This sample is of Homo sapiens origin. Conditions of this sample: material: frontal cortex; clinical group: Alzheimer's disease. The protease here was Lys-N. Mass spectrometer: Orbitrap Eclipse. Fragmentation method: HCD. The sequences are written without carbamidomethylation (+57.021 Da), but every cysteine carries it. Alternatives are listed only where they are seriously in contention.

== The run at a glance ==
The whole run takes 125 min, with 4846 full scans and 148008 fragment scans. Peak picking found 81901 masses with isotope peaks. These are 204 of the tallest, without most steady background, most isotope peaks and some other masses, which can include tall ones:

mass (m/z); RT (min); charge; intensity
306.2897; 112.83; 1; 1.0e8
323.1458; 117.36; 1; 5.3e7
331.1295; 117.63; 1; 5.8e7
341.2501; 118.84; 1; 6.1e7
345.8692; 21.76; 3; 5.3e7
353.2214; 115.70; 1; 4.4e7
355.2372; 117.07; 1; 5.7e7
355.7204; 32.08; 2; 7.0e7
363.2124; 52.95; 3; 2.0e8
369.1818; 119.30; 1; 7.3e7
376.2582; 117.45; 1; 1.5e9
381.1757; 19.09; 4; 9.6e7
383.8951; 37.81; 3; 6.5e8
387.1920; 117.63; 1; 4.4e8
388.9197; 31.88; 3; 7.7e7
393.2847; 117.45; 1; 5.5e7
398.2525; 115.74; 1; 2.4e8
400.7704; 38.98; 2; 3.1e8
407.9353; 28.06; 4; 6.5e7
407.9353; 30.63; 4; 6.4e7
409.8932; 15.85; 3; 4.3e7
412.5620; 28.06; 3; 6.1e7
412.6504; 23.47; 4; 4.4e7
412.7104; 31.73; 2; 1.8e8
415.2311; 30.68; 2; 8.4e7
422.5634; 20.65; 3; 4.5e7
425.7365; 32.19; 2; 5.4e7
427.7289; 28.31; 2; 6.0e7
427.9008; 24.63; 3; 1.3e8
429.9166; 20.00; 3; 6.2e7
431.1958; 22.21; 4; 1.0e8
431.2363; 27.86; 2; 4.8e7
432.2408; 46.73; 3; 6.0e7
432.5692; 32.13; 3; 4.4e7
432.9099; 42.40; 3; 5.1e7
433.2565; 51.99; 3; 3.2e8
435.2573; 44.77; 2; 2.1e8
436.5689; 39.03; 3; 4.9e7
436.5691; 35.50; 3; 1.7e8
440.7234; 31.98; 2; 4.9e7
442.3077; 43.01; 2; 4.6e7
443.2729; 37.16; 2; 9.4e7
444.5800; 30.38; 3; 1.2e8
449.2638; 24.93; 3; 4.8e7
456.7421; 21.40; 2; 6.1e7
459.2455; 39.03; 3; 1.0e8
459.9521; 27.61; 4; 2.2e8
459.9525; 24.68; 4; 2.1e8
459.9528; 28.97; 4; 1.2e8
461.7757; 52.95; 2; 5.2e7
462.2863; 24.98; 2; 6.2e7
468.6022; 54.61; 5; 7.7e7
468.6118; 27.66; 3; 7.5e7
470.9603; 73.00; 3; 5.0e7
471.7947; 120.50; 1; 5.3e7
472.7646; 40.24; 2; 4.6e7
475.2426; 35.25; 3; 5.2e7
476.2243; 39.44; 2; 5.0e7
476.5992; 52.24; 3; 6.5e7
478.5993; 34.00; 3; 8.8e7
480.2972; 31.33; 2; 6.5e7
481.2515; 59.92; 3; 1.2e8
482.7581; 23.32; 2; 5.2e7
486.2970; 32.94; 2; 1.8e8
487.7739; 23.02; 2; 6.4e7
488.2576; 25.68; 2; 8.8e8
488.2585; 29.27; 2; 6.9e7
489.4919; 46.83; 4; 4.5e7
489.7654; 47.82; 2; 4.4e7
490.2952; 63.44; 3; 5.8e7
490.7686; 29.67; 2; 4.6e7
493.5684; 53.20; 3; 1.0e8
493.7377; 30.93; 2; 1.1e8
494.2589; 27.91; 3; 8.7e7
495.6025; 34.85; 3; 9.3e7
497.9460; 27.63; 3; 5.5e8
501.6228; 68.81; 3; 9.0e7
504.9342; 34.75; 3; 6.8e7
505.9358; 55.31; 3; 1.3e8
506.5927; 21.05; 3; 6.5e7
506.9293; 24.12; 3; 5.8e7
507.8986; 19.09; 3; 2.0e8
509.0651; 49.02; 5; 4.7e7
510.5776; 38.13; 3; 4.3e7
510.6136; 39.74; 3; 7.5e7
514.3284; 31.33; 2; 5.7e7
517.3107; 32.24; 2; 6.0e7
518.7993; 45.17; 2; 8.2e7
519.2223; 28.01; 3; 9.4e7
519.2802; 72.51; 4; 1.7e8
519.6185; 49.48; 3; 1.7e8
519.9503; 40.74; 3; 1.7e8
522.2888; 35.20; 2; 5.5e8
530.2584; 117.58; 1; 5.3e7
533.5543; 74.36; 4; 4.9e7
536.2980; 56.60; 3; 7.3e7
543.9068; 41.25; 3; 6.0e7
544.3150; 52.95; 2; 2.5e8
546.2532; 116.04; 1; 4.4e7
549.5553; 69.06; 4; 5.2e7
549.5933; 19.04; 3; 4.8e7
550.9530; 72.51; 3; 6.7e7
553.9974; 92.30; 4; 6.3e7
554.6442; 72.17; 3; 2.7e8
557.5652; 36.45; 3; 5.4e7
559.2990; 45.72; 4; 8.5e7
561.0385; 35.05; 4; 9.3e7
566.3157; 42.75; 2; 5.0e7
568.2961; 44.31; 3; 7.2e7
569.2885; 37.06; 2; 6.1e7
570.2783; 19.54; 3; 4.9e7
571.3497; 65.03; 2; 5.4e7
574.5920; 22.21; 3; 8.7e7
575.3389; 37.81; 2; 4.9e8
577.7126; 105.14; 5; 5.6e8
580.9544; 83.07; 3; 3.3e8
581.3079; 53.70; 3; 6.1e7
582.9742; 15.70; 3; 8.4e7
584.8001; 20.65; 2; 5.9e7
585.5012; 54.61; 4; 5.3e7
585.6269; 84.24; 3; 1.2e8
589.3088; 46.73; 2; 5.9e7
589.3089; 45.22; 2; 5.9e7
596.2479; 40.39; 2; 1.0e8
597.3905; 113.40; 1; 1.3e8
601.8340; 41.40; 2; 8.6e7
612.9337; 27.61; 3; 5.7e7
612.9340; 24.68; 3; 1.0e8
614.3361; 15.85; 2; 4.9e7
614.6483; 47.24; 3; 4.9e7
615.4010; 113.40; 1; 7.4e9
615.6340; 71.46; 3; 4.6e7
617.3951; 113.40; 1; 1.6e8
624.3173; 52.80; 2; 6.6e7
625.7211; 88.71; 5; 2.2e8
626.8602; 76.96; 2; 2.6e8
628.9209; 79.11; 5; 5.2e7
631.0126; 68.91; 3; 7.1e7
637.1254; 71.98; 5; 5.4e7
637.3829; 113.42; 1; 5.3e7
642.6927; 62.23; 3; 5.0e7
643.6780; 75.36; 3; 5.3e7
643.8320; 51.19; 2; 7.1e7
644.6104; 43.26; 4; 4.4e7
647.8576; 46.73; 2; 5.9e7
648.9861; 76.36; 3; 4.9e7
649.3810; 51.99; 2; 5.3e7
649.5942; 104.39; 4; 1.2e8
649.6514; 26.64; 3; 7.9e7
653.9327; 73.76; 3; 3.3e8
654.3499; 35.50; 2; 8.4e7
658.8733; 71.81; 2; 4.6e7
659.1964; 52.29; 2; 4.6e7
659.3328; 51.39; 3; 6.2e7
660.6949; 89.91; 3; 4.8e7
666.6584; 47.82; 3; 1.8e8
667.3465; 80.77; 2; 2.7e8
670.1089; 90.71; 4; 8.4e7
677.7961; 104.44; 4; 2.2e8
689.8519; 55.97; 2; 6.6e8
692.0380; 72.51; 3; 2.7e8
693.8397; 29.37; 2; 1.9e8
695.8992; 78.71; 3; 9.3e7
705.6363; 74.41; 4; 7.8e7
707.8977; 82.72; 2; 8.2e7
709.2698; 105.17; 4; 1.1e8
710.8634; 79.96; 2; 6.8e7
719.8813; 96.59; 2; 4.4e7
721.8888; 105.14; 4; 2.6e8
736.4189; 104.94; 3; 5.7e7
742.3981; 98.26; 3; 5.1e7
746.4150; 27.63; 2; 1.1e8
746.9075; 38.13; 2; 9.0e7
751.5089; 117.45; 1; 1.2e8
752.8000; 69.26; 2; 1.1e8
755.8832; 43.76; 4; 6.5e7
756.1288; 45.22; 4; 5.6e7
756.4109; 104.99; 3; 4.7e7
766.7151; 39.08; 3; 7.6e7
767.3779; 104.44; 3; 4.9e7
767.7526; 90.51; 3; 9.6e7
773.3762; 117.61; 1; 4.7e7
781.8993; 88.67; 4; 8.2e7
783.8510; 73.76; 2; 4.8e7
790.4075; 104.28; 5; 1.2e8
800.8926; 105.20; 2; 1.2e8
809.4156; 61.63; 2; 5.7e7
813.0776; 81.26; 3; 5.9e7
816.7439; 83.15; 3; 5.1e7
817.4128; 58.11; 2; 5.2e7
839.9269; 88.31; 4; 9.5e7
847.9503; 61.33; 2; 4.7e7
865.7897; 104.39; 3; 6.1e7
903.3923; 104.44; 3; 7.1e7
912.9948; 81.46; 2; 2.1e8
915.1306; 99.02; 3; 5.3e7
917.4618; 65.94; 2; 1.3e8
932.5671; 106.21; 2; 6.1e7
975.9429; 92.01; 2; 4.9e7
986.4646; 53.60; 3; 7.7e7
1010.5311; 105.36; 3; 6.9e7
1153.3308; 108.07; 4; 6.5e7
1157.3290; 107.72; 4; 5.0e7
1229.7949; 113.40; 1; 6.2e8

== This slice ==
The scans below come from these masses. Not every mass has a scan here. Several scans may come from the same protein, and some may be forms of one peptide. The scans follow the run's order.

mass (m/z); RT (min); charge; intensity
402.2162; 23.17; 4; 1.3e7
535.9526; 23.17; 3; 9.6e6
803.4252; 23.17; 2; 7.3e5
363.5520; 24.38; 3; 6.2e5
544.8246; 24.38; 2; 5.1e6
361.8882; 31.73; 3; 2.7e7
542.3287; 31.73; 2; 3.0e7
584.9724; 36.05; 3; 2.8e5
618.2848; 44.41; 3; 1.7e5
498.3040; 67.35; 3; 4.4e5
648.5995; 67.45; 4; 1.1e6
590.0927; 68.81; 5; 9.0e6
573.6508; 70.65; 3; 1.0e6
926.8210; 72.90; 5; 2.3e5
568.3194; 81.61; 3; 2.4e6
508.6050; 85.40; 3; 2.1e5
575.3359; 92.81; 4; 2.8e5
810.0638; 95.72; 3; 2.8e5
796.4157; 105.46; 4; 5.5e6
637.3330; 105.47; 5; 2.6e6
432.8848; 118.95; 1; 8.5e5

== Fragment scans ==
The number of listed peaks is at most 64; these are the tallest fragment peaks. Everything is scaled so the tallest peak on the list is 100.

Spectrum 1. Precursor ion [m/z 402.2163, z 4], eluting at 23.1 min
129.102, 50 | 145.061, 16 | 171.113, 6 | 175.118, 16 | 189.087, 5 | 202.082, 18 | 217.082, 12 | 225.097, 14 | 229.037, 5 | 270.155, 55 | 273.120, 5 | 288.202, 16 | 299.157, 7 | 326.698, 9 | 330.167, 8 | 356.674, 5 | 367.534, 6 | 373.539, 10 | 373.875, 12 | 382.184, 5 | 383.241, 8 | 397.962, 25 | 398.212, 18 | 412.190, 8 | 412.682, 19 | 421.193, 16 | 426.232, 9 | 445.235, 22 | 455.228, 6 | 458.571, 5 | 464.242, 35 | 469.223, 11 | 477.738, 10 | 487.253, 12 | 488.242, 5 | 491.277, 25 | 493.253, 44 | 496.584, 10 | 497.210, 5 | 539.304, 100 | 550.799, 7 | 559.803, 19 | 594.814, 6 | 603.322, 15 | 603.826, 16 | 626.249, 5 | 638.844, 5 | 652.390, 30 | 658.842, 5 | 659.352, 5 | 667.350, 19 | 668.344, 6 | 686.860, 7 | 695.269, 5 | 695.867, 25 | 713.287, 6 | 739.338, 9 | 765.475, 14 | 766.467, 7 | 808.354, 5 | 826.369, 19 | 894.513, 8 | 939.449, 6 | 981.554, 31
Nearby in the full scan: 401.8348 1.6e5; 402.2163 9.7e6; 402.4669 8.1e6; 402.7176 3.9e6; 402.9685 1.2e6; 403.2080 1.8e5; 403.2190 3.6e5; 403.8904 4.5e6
Ion assignments:
| m/z | ion |
|---|---|
| 175.12 | y1 |
| 288.20 | y2 |
| 539.30 | y4 |
| 270.16 | y4(2+) |
| 652.39 | y5 |
| 326.70 | y5(2+) |
| 765.48 | y6 |
| 383.24 | y6(2+) |
| 894.51 | y7 |
| 981.55 | y8 |
| 491.28 | y8(2+) |
| 559.80 | y9(2+) |
| 373.54 | y9(3+) |
| 603.32 | y10(2+) |
| 638.84 | y11(2+) |
| 426.23 | y11(3+) |
| 667.35 | y12(2+) |
| 445.24 | y12(3+) |
| 695.87 | y13(2+) |
| 464.24 | y13(3+) |
| 493.25 | y14(3+) |
| 488.24 | b6 |
| 356.67 | b8(2+) |
| 421.19 | b9(2+) |
| 477.74 | b10(2+) |
| 550.80 | y9-H2O(2+) |
| 594.81 | y10-NH3(2+) |
| 658.84 | y12-NH3(2+) |
| 686.86 | y13-H2O(2+) |
| 412.19 | b9-H2O(2+) |
| 412.68 | b9-NH3(2+) |
| 469.22 | b10-NH3(2+) |
| 397.96 | p-NH3(4+) |
| 145.06 | int. SG |
| 189.09 | int. SE-CO |
| 202.08 | int. SGG |
| 217.08 | int. SE |
| 225.10 | int. SH |
| 273.12 | int. SGGA |
| 330.17 | int. SEL |
| 373.88 | y9(3+) M+1 |
| 398.21 | p-NH3(4+) M+1 |
| 603.83 | y10(2+) M+1 |
Peptide call: KSGGASHSELIHNLR (99%)

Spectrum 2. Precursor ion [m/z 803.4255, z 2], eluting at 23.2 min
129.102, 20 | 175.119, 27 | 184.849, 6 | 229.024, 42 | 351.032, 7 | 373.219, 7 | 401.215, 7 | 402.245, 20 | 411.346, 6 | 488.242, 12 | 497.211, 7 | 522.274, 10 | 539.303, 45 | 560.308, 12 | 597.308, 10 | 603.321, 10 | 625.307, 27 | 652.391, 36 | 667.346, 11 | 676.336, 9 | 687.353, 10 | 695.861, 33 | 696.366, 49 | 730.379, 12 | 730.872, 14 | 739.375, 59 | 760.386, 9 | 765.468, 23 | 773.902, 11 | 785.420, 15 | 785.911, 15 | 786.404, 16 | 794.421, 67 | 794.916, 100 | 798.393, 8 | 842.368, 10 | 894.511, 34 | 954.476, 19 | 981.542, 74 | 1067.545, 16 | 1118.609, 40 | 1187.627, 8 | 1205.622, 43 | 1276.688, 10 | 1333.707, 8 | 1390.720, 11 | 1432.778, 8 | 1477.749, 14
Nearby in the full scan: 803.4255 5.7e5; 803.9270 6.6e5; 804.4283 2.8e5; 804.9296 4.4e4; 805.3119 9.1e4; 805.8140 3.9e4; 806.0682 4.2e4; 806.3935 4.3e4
Same neutral mass as scan 1, at another charge and at about the same time. Shared peaks include scan 1's y4, y5, y6, y7, y8, y10(2+), y12(2+) and y13(2+).
Ion assignments:
| m/z | ion |
|---|---|
| 175.12 | y1 |
| 402.25 | y3 |
| 539.30 | y4 |
| 652.39 | y5 |
| 765.47 | y6 |
| 894.51 | y7 |
| 981.54 | y8 |
| 1118.61 | y9 |
| 1205.62 | y10 |
| 603.32 | y10(2+) |
| 1276.69 | y11 |
| 1333.71 | y12 |
| 667.35 | y12(2+) |
| 1390.72 | y13 |
| 695.86 | y13(2+) |
| 1477.75 | y14 |
| 739.38 | y14(2+) |
| 401.22 | b5 |
| 488.24 | b6 |
| 625.31 | b7 |
| 954.48 | b10 |
| 1067.55 | b11 |
| 522.27 | y4-NH3 |
| 1187.63 | y10-H2O |
| 687.35 | y13-NH3(2+) |
| 730.38 | y14-H2O(2+) |
| 730.87 | y14-NH3(2+) |
| 373.22 | a5 |
| 597.31 | a7 |
| 794.42 | p-H2O(2+) |
| 794.92 | p-NH3(2+) |
| 696.37 | y13(2+) M+1 |
Peptide call: KSGGASHSELIHNLR (99%)

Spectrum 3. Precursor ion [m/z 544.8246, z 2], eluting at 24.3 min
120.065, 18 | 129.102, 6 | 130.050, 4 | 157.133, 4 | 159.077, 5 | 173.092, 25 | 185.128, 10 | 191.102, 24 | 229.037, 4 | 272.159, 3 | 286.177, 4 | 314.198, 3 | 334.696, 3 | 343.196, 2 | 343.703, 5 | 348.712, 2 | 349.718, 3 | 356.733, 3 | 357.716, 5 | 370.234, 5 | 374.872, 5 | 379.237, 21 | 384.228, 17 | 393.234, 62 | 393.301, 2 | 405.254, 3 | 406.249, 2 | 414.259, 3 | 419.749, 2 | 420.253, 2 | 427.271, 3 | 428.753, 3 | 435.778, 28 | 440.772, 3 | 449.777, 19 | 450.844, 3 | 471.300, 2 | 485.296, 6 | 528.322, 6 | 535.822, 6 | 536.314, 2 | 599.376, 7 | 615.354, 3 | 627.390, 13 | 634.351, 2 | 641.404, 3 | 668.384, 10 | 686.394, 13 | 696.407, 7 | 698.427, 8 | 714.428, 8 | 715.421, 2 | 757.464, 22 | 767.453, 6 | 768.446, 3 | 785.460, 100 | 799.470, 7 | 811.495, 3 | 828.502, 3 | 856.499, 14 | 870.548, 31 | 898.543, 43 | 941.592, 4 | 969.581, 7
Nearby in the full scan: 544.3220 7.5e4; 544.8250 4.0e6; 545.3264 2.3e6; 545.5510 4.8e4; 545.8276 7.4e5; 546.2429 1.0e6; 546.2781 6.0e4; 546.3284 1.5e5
Ion assignments:
| m/z | ion |
|---|---|
| 120.07 | y1 |
| 191.10 | y2 |
| 528.32 | b5 |
| 627.39 | b6 |
| 314.20 | b6(2+) |
| 714.43 | b7 |
| 357.72 | b7(2+) |
| 785.46 | b8 |
| 393.23 | b8(2+) |
| 898.54 | b9 |
| 449.78 | b9(2+) |
| 969.58 | b10 |
| 485.30 | b10(2+) |
| 173.09 | y2-H2O |
| 286.18 | y3-H2O |
| 696.41 | b7-H2O |
| 348.71 | b7-H2O(2+) |
| 767.45 | b8-H2O |
| 384.23 | b8-H2O(2+) |
| 440.77 | b9-H2O(2+) |
| 757.46 | a8 |
| 870.55 | a9 |
| 941.59 | a10 |
| 535.82 | p-H2O(2+) |
| 536.31 | p-NH3(2+) |
| 157.13 | int. AI-CO |
| 159.08 | int. SA |
| 185.13 | int. AI |
| 272.16 | int. SAI |
| 343.20 | int. TAAV |
Peptide call: KRTAAVSAIAT (99%)

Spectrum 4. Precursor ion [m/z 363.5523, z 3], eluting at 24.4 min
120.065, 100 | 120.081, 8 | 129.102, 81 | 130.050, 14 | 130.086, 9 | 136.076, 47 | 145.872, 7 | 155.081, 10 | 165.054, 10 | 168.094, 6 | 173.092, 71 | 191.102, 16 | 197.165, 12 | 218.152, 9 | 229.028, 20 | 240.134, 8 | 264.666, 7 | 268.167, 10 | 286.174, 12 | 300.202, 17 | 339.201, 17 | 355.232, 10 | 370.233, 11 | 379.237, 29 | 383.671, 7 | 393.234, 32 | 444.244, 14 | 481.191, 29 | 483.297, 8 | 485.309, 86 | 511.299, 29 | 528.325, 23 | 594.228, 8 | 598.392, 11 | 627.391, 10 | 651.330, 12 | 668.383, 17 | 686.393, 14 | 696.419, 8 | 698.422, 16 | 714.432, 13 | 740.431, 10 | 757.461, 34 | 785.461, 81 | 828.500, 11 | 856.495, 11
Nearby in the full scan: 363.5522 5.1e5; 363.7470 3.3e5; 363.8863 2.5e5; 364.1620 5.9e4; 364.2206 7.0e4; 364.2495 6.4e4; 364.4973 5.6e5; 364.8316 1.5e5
Same neutral mass as scan 3, in a different charge state and at about the same time. Recurring here: scan 3's b5, b6, b8, b8(2+), y1 and y2.
Ion assignments:
| m/z | ion |
|---|---|
| 120.07 | y1 |
| 191.10 | y2 |
| 528.33 | b5 |
| 264.67 | b5(2+) |
| 627.39 | b6 |
| 785.46 | b8 |
| 393.23 | b8(2+) |
| 173.09 | y2-H2O |
| 286.17 | y3-H2O |
| 444.24 | y5-H2O |
| 511.30 | b5-NH3 |
| 696.42 | b7-H2O |
Peptide call: KRTAAVSAIAT (99%)

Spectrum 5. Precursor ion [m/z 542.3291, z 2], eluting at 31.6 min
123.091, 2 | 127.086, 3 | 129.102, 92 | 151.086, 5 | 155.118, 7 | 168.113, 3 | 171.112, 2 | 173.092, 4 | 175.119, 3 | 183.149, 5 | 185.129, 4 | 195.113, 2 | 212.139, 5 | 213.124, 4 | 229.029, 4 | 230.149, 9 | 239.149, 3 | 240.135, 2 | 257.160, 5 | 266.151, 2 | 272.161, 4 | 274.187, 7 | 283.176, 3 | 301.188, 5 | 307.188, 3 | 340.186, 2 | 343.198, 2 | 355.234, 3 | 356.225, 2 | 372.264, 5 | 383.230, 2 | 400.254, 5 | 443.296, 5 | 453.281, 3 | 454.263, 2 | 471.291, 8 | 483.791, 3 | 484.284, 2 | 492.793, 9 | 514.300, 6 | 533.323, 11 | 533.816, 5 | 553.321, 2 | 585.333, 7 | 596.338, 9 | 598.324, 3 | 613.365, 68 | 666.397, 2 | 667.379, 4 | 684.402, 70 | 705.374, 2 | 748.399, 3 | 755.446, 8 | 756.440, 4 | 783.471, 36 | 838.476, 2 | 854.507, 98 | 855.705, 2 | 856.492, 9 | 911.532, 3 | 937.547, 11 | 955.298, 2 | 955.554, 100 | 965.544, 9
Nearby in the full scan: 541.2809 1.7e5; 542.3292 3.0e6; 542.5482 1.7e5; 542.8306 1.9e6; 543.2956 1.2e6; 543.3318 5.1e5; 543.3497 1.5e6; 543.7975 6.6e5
Ion assignments:
| m/z | ion |
|---|---|
| 274.19 | y2 |
| 613.37 | y5 |
| 307.19 | y5(2+) |
| 684.40 | y6 |
| 783.47 | y7 |
| 854.51 | y8 |
| 955.55 | y9 |
| 230.15 | b2 |
| 301.19 | b3 |
| 400.25 | b4 |
| 471.29 | b5 |
| 483.79 | b9(2+) |
| 257.16 | y2-NH3 |
| 596.34 | y5-NH3 |
| 666.40 | y6-H2O |
| 667.38 | y6-NH3 |
| 937.55 | y9-H2O |
| 212.14 | b2-H2O |
| 213.12 | b2-NH3 |
| 283.18 | b3-H2O |
| 383.23 | b4-NH3 |
| 453.28 | b5-H2O |
| 454.26 | b5-NH3 |
| 443.30 | a5 |
| 533.32 | p-H2O(2+) |
| 533.82 | p-NH3(2+) |
| 171.11 | int. AV |
| 173.09 | int. TA |
| 272.16 | int. TAV |
| 340.19 | int. PIE |
| 343.20 | int. TAVA |
Peptide call: KTAVAPIERV (99%)

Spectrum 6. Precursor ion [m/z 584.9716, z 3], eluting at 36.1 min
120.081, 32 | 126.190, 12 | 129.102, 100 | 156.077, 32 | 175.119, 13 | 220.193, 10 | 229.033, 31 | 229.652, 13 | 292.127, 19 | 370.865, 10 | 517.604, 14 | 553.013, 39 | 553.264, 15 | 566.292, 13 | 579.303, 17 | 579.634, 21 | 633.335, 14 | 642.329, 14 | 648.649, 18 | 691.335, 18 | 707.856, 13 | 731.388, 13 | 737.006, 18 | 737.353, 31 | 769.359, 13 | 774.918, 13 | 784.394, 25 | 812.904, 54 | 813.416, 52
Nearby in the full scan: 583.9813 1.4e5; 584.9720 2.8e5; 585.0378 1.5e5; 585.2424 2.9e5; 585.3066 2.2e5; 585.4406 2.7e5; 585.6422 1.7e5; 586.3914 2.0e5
Ion assignments:
| m/z | ion |
|---|---|
| 292.13 | y2 |
| 642.33 | y6 |
| 784.39 | y15(2+) |
| 812.90 | y16(2+) |
| 633.34 | b13(2+) |
| 731.39 | b15(2+) |
| 774.92 | b16(2+) |
| 579.30 | p-NH3(3+) |
| 579.63 | p-NH3(3+) M+1 |
Peptide call: KGPGDSTRPSKPGPVSW (90%)

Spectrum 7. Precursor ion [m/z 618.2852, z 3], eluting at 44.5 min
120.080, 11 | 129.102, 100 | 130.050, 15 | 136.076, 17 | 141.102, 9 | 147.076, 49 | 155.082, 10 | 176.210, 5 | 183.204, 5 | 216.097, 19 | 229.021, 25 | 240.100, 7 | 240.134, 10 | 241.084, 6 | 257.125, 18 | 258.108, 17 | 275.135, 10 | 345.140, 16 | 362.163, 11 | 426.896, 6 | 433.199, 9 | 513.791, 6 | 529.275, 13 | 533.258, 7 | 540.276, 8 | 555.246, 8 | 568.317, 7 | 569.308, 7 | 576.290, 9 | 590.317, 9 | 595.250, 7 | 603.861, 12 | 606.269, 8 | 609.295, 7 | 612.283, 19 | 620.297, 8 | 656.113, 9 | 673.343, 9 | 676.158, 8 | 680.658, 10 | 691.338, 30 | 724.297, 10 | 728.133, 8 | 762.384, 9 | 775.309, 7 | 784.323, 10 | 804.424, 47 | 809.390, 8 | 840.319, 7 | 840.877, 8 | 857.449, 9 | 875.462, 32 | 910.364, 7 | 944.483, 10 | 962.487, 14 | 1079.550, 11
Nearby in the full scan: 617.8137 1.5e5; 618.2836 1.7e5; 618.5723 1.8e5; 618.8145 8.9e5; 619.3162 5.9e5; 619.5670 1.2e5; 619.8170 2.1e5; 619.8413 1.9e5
Ion assignments: no assignments
Peptide call: not identified

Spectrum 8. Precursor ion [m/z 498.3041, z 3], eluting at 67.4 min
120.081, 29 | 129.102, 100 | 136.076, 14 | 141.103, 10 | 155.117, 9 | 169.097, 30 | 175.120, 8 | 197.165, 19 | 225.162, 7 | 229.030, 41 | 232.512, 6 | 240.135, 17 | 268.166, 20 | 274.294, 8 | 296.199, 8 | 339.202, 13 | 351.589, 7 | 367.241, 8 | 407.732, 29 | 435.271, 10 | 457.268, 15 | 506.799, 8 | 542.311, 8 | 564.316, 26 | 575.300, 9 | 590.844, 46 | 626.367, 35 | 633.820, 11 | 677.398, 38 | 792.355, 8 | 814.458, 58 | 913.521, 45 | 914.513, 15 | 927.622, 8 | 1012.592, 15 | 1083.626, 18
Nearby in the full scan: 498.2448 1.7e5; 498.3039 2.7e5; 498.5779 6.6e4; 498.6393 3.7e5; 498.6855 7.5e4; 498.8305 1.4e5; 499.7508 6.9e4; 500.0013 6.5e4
Ion assignments:
| m/z | ion |
|---|---|
| 175.12 | y1 |
| 435.27 | y3 |
| 564.32 | y4 |
| 677.40 | y5 |
| 339.20 | y5(2+) |
| 814.46 | y6 |
| 407.73 | y6(2+) |
| 913.52 | y7 |
| 457.27 | y7(2+) |
| 1012.59 | y8 |
| 506.80 | y8(2+) |
| 1083.63 | y9 |
| 542.31 | y9(2+) |
| 590.84 | y10(2+) |
| 626.37 | y11(2+) |
| 225.16 | b2-NH3 |
| 296.20 | b3-NH3 |
| 141.10 | int. AP-CO |
| 169.10 | int. AP |
| 240.14 | int. APA |
| 268.17 | int. PAV |
| 120.08 | imm(F) |
Peptide call: KIAPAVVHIELFR (99%)

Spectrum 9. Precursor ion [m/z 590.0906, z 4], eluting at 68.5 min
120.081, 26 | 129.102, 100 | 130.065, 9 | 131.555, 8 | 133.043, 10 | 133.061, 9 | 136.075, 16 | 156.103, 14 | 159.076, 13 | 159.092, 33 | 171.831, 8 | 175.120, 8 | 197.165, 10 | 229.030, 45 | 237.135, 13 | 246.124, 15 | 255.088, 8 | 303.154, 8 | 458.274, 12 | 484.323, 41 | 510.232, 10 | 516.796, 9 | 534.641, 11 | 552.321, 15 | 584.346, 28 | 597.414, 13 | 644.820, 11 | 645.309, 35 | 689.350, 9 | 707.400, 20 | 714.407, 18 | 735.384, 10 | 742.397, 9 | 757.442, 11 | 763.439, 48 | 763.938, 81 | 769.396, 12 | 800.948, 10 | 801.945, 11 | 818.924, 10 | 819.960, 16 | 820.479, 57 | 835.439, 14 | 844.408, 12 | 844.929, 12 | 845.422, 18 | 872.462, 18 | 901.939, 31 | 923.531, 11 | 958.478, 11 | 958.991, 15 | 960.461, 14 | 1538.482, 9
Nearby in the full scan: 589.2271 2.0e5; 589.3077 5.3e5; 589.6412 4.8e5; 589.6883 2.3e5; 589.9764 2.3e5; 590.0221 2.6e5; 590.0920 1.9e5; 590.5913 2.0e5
Ion assignments:
| m/z | ion |
|---|---|
| 484.32 | y4 |
| 597.41 | y5 |
| 757.44 | y6 |
| 872.46 | y7 |
| 801.95 | y13(2+) |
| 923.53 | y15(2+) |
| 800.95 | b14(2+) |
| 120.08 | b2-H2O(2+) |
| 133.04 | imm(C(cam)) |
| 136.08 | imm(Y) |
Peptide call: KQIAADKQYK(+42.05)GIVDCIVRIP (25%); or KQIAADK(+42.05)QYKGIVDCIVRIP (10%)
Localization is not certain.

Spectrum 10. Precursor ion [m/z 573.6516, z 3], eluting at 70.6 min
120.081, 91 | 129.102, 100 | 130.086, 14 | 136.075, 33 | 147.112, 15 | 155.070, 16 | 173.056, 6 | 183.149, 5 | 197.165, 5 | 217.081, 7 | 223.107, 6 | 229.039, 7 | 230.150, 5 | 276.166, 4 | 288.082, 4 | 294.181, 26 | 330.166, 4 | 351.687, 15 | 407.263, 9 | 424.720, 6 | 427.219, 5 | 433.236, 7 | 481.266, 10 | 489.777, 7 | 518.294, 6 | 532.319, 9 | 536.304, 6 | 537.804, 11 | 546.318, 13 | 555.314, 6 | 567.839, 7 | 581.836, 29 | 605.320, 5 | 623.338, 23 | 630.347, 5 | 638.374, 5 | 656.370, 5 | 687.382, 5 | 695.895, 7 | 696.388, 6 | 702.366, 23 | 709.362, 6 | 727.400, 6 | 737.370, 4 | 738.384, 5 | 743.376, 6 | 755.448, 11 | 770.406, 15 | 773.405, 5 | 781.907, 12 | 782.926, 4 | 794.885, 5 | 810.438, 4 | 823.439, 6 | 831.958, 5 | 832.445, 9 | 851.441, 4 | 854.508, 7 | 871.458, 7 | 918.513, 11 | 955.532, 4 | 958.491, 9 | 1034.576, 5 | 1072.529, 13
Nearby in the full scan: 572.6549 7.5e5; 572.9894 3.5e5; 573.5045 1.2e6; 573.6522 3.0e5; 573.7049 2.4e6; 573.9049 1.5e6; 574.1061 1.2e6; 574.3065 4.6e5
Ion assignments:
| m/z | ion |
|---|---|
| 702.37 | y6 |
| 351.69 | y6(2+) |
| 755.45 | b7 |
| 918.51 | b8 |
| 854.51 | b8-CH4SO |
| 656.37 | b12-NH3(2+) |
| 136.08 | imm(Y) |
Peptide call: KPLM(+15.99)GVIYVPLTDKE (90%)
Probable second peptide in the scan: KLGHASDRIIALDGDTKNSTFSEIFK [z=5] - y1 147.11, y2 294.18, y3 407.26, y4 536.30, y5 623.34, b7 709.36, y6 770.41, y7 871.46, y8 958.49, y9 1072.53

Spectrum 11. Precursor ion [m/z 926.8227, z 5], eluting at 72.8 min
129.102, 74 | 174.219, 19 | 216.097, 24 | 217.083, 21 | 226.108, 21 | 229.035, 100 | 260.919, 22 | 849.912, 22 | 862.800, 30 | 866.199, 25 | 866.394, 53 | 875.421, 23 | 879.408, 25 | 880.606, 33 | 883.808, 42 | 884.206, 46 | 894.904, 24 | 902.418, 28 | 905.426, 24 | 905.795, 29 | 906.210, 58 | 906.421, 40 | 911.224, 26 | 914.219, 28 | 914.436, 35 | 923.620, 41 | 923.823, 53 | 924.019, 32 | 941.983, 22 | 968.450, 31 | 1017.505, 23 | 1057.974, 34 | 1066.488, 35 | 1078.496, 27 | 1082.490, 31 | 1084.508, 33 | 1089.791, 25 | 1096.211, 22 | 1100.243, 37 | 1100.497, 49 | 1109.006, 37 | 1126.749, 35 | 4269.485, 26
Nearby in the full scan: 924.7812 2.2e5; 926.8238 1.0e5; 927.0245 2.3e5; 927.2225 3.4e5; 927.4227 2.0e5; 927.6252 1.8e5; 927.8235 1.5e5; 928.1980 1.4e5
Ion assignments: no assignments
Peptide call: unassigned

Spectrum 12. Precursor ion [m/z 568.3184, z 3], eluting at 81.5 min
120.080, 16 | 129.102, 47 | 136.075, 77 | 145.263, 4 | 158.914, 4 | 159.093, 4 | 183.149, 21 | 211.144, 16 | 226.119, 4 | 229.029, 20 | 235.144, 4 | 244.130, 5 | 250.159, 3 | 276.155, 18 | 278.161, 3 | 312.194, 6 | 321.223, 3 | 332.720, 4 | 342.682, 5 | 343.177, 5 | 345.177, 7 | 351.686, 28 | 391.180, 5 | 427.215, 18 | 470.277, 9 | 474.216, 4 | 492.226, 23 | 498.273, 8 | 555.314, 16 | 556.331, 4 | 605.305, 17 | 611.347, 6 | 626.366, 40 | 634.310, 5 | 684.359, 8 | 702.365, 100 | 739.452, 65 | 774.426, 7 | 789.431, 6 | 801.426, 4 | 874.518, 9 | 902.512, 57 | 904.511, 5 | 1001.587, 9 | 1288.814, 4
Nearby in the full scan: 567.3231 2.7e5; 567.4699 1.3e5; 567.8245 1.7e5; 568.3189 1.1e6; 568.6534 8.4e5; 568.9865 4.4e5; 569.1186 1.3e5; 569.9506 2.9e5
Against scan 10, the neutral mass is about 16.00 Da lighter. Recurring here: that scan's y6 and y6(2+). Moved by the same mass: that scan's b7 to 739.45, b8 to 902.51.
Ion assignments:
| m/z | ion |
|---|---|
| 276.16 | y2 |
| 391.18 | y3 |
| 492.23 | y4 |
| 605.31 | y5 |
| 702.37 | y6 |
| 351.69 | y6(2+) |
| 801.43 | y7 |
| 470.28 | b4 |
| 626.37 | b6 |
| 739.45 | b7 |
| 902.51 | b8 |
| 1001.59 | b9 |
| 474.22 | y4-H2O |
| 684.36 | y6-H2O |
| 342.68 | y6-H2O(2+) |
| 343.18 | y6-NH3(2+) |
| 321.22 | b3-H2O |
| 874.52 | a8 |
| 183.15 | int. PL-CO |
| 211.14 | int. PL |
| 244.13 | int. DK |
| 345.18 | int. TDK |
| 427.22 | int. PLTD |
| 498.27 | int. PLMGV |
| 555.31 | int. PLTDK |
| 136.08 | imm(Y) |
Peptide call: KPLMGVIYVPLTDKE (99%)

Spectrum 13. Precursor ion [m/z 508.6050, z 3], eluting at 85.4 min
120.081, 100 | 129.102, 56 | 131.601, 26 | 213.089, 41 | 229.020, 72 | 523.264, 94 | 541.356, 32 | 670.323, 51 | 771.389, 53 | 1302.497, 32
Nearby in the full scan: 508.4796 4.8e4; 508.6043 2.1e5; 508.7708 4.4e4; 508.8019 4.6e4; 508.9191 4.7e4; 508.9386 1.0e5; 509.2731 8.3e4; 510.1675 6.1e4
Ion assignments:
| m/z | ion |
|---|---|
| 523.26 | y4 |
| 670.32 | y5 |
| 771.39 | y6 |
| 541.36 | b4 |
| 213.09 | int. PD |
| 120.08 | imm(F) |
Peptide call: KIWIPDTFFRNS (90%)

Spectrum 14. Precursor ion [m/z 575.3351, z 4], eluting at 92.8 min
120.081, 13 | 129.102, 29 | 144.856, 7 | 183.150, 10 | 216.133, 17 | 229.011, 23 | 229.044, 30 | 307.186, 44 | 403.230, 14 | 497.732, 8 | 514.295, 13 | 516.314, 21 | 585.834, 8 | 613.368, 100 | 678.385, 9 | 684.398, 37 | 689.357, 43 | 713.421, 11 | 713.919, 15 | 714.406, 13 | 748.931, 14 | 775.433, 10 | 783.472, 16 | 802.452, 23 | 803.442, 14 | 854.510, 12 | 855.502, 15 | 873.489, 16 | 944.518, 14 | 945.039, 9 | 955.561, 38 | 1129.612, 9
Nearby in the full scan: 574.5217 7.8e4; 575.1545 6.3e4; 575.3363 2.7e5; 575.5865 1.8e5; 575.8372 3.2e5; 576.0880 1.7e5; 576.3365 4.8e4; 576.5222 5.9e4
Against scan 5, the neutral mass is about 1214.67 Da heavier. The peaks in common include scan 5's y5, y5(2+), y6, y7, y8 and y9.
Ion assignments:
| m/z | ion |
|---|---|
| 403.23 | y3 |
| 516.31 | y4 |
| 613.37 | y5 |
| 307.19 | y5(2+) |
| 684.40 | y6 |
| 783.47 | y7 |
| 854.51 | y8 |
| 955.56 | y9 |
| 713.42 | y14(2+) |
| 748.93 | y15(2+) |
| 689.36 | b7 |
| 802.45 | b8 |
| 873.49 | b9 |
| 944.52 | b10 |
| 713.92 | b15-H2O(2+) |
| 714.41 | b15-NH3(2+) |
| 216.13 | a2 |
| 120.08 | imm(F) |
Peptide call: KDFLAGGIAAAISKTAVAPIERV (99%)

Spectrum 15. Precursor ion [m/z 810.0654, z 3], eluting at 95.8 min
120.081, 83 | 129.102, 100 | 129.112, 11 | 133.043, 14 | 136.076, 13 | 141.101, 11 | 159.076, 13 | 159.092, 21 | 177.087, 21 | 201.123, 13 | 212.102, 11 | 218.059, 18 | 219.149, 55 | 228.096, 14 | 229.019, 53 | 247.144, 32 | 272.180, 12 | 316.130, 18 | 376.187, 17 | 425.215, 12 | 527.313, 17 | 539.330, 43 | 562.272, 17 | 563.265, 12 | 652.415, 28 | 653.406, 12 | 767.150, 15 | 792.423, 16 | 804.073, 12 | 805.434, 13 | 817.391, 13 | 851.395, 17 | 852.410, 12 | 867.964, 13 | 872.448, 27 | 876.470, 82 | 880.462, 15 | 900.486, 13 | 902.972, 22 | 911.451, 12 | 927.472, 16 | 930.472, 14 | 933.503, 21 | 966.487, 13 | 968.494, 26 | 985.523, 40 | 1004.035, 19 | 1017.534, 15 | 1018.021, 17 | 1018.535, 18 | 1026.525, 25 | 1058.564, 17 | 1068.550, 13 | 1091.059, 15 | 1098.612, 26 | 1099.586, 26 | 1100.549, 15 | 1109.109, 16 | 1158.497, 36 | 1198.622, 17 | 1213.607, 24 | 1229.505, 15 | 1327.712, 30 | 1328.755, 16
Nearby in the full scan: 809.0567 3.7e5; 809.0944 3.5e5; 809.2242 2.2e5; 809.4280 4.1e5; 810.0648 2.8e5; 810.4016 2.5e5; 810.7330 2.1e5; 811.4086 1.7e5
Ion assignments:
| m/z | ion |
|---|---|
| 177.09 | y2 |
| 851.40 | y8 |
| 1158.50 | y10 |
| 1229.51 | y11 |
| 527.31 | b5 |
| 872.45 | b10 |
| 985.52 | b11 |
| 1098.61 | b12 |
| 902.97 | b18(2+) |
| 968.49 | b19(2+) |
| 1018.02 | b20(2+) |
| 159.08 | y2-H2O |
| 804.07 | p-H2O(3+) |
| 120.08 | imm(F) |
| 129.11 | imm(R) |
| 133.04 | imm(C(cam)) |
Peptide call: KALDVGSGSGILTACFARMVGCTG (90%)

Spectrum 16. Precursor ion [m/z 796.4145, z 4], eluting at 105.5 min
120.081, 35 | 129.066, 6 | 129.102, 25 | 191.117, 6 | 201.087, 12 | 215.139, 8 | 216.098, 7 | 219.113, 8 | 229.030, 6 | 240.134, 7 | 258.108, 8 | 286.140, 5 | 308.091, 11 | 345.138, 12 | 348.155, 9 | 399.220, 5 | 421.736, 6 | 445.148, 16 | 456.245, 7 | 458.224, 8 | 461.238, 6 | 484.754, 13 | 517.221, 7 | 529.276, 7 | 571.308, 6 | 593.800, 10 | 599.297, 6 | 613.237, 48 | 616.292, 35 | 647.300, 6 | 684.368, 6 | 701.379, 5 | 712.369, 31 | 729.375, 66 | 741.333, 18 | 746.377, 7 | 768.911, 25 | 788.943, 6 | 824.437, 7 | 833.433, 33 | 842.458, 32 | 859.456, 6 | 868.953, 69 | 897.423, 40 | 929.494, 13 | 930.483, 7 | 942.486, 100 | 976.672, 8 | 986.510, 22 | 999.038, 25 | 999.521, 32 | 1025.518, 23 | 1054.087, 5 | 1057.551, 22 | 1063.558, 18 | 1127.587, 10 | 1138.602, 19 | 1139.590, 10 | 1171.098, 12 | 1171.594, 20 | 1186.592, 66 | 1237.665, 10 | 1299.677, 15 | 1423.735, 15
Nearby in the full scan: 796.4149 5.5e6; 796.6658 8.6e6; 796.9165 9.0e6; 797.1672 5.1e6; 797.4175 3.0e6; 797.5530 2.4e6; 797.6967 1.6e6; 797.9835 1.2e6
Ion assignments:
| m/z | ion |
|---|---|
| 308.09 | y2 |
| 445.15 | y3 |
| 613.24 | y5 |
| 741.33 | y6 |
| 897.42 | y8 |
| 1025.52 | y9 |
| 1138.60 | y10 |
| 1237.67 | y11 |
| 456.25 | y12(3+) |
| 1423.74 | y13 |
| 712.37 | y13(2+) |
| 768.91 | y14(2+) |
| 833.43 | y15(2+) |
| 868.95 | y16(2+) |
| 942.49 | y17(2+) |
| 999.04 | y18(2+) |
| 1063.56 | y19(2+) |
| 1127.59 | y21(2+) |
| 1171.10 | y22(2+) |
| 517.22 | b5 |
| 616.29 | b6 |
| 729.38 | b7 |
| 842.46 | b8 |
| 421.74 | b8(2+) |
| 929.49 | b9 |
| 986.51 | b10 |
| 1057.55 | b11 |
| 529.28 | b11(2+) |
| 1186.59 | b12 |
| 593.80 | b12(2+) |
| 1299.68 | b13 |
| 240.13 | b2-H2O |
| 484.75 | b10-H2O(2+) |
| 701.38 | a7 |
| 129.07 | int. GA |
| 191.12 | int. FA-CO |
| 201.09 | int. AE |
| 216.10 | int. SGA |
| 219.11 | int. FA |
| 258.11 | int. GAE |
| 286.14 | int. GEV |
| 345.14 | int. SGAE |
| 348.16 | int. FAE |
| 399.22 | int. LGEV |
| 461.24 | int. AEIF |
| 120.08 | imm(F) |
| 1171.59 | y22(2+) M+1 |
Peptide call: KESGDVLLSGAEIFAELGEVIKGVKPAHCE (99%)

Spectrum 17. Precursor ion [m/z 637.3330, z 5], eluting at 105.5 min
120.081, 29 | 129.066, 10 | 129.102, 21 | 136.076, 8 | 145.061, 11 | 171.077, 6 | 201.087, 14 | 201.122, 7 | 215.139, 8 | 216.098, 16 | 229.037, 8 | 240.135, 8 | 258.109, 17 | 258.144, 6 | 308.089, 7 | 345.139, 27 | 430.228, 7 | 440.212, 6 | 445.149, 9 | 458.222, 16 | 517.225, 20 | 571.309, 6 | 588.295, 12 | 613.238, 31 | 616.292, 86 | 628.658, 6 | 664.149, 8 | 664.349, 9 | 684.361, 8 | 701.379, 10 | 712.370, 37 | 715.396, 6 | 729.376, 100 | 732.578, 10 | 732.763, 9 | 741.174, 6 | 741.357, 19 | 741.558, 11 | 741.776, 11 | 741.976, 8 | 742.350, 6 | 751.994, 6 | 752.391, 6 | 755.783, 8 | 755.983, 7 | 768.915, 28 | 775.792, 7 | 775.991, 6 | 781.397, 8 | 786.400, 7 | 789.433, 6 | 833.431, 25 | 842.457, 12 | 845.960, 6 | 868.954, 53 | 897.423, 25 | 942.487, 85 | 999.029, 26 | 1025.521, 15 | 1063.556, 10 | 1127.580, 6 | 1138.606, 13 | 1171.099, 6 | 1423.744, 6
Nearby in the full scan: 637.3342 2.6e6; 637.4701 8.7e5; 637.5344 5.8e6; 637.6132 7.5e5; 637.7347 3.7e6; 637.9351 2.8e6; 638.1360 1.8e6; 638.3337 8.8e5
The same neutral mass as scan 16, at another charge and at about the same time. Recurring here: that scan's y14(2+), y15(2+), y16(2+), y17(2+), y18(2+), y19(2+), y21(2+) and y22(2+).
Ion assignments:
| m/z | ion |
|---|---|
| 308.09 | y2 |
| 445.15 | y3 |
| 613.24 | y5 |
| 897.42 | y8 |
| 1025.52 | y9 |
| 1138.61 | y10 |
| 1423.74 | y13 |
| 712.37 | y13(2+) |
| 768.92 | y14(2+) |
| 833.43 | y15(2+) |
| 868.95 | y16(2+) |
| 942.49 | y17(2+) |
| 628.66 | y17(3+) |
| 999.03 | y18(2+) |
| 1063.56 | y19(2+) |
| 1127.58 | y21(2+) |
| 1171.10 | y22(2+) |
| 258.14 | b2 |
| 517.23 | b5 |
| 616.29 | b6 |
| 729.38 | b7 |
| 842.46 | b8 |
| 440.21 | y8-H2O(2+) |
| 240.14 | b2-H2O |
| 588.30 | a6 |
| 701.38 | a7 |
| 129.07 | int. GA |
| 145.06 | int. SG |
| 201.09 | int. AE |
| 201.12 | int. LS |
| 216.10 | int. SGA |
| 258.11 | int. GAE |
| 345.14 | int. SGAE |
| 120.08 | imm(F) |
Peptide call: KESGDVLLSGAEIFAELGEVIKGVKPAHCE (99%)

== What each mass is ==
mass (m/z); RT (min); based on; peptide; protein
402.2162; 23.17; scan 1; KSGGASHSELIHNLR; PCMT1
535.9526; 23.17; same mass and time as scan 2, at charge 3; KSGGASHSELIHNLR; PCMT1
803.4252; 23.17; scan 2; KSGGASHSELIHNLR; PCMT1
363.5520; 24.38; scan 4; KRTAAVSAIAT; CRYM
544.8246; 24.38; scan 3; KRTAAVSAIAT; CRYM
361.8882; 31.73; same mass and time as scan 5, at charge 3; KTAVAPIERV; SLC25A6 (or a close relative)
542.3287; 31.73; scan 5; KTAVAPIERV; SLC25A6 (or a close relative)
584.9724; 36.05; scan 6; KGPGDSTRPSKPGPVSW; SCO1
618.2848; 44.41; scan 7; not assigned; -
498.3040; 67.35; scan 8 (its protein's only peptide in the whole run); KIAPAVVHIELFR; HTRA1 (rests on one peptide)
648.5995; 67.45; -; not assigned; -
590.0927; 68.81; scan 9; KQIAADKQYK(+42.05)GIVDCIVRIP (only a guess); SLC25A6, if the peptide is right
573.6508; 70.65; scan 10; KPLM(+15.99)GVIYVPLTDKE; PCMT1
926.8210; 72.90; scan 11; not assigned; -
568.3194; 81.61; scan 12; KPLMGVIYVPLTDKE; PCMT1
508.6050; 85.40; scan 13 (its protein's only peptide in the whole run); KIWIPDTFFRNS; GABRG2 (or a close relative) (rests on one peptide)
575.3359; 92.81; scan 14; KDFLAGGIAAAISKTAVAPIERV; SLC25A6
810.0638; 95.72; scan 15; KALDVGSGSGILTACFARMVGCTG; PCMT1
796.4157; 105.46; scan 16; KESGDVLLSGAEIFAELGEVIKGVKPAHCE; CRYM
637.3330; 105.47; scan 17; KESGDVLLSGAEIFAELGEVIKGVKPAHCE; CRYM
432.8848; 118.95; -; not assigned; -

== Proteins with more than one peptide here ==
- Scans 1, 2, 10, 12 and 15: 3 peptides of Protein-L-isoaspartate(D-aspartate) O-methyltransferase (PCMT1, P22061). These scans cover residues 4-18, 81-104 and 206-220 of its 227 residues.
- Scans 3, 4, 16 and 17: 2 peptides of Ketimine reductase mu-crystallin (CRYM, Q14894). These scans cover residues 118-128 and 256-285 of its 314 residues.
- Scans 5 and 14: 2 peptides of ADP/ATP translocase 3 (SLC25A6, P12236). These scans cover residues 10-32 of its 298 residues. 1 of the peptides could also come from a close relative. Scan 9 may belong here too.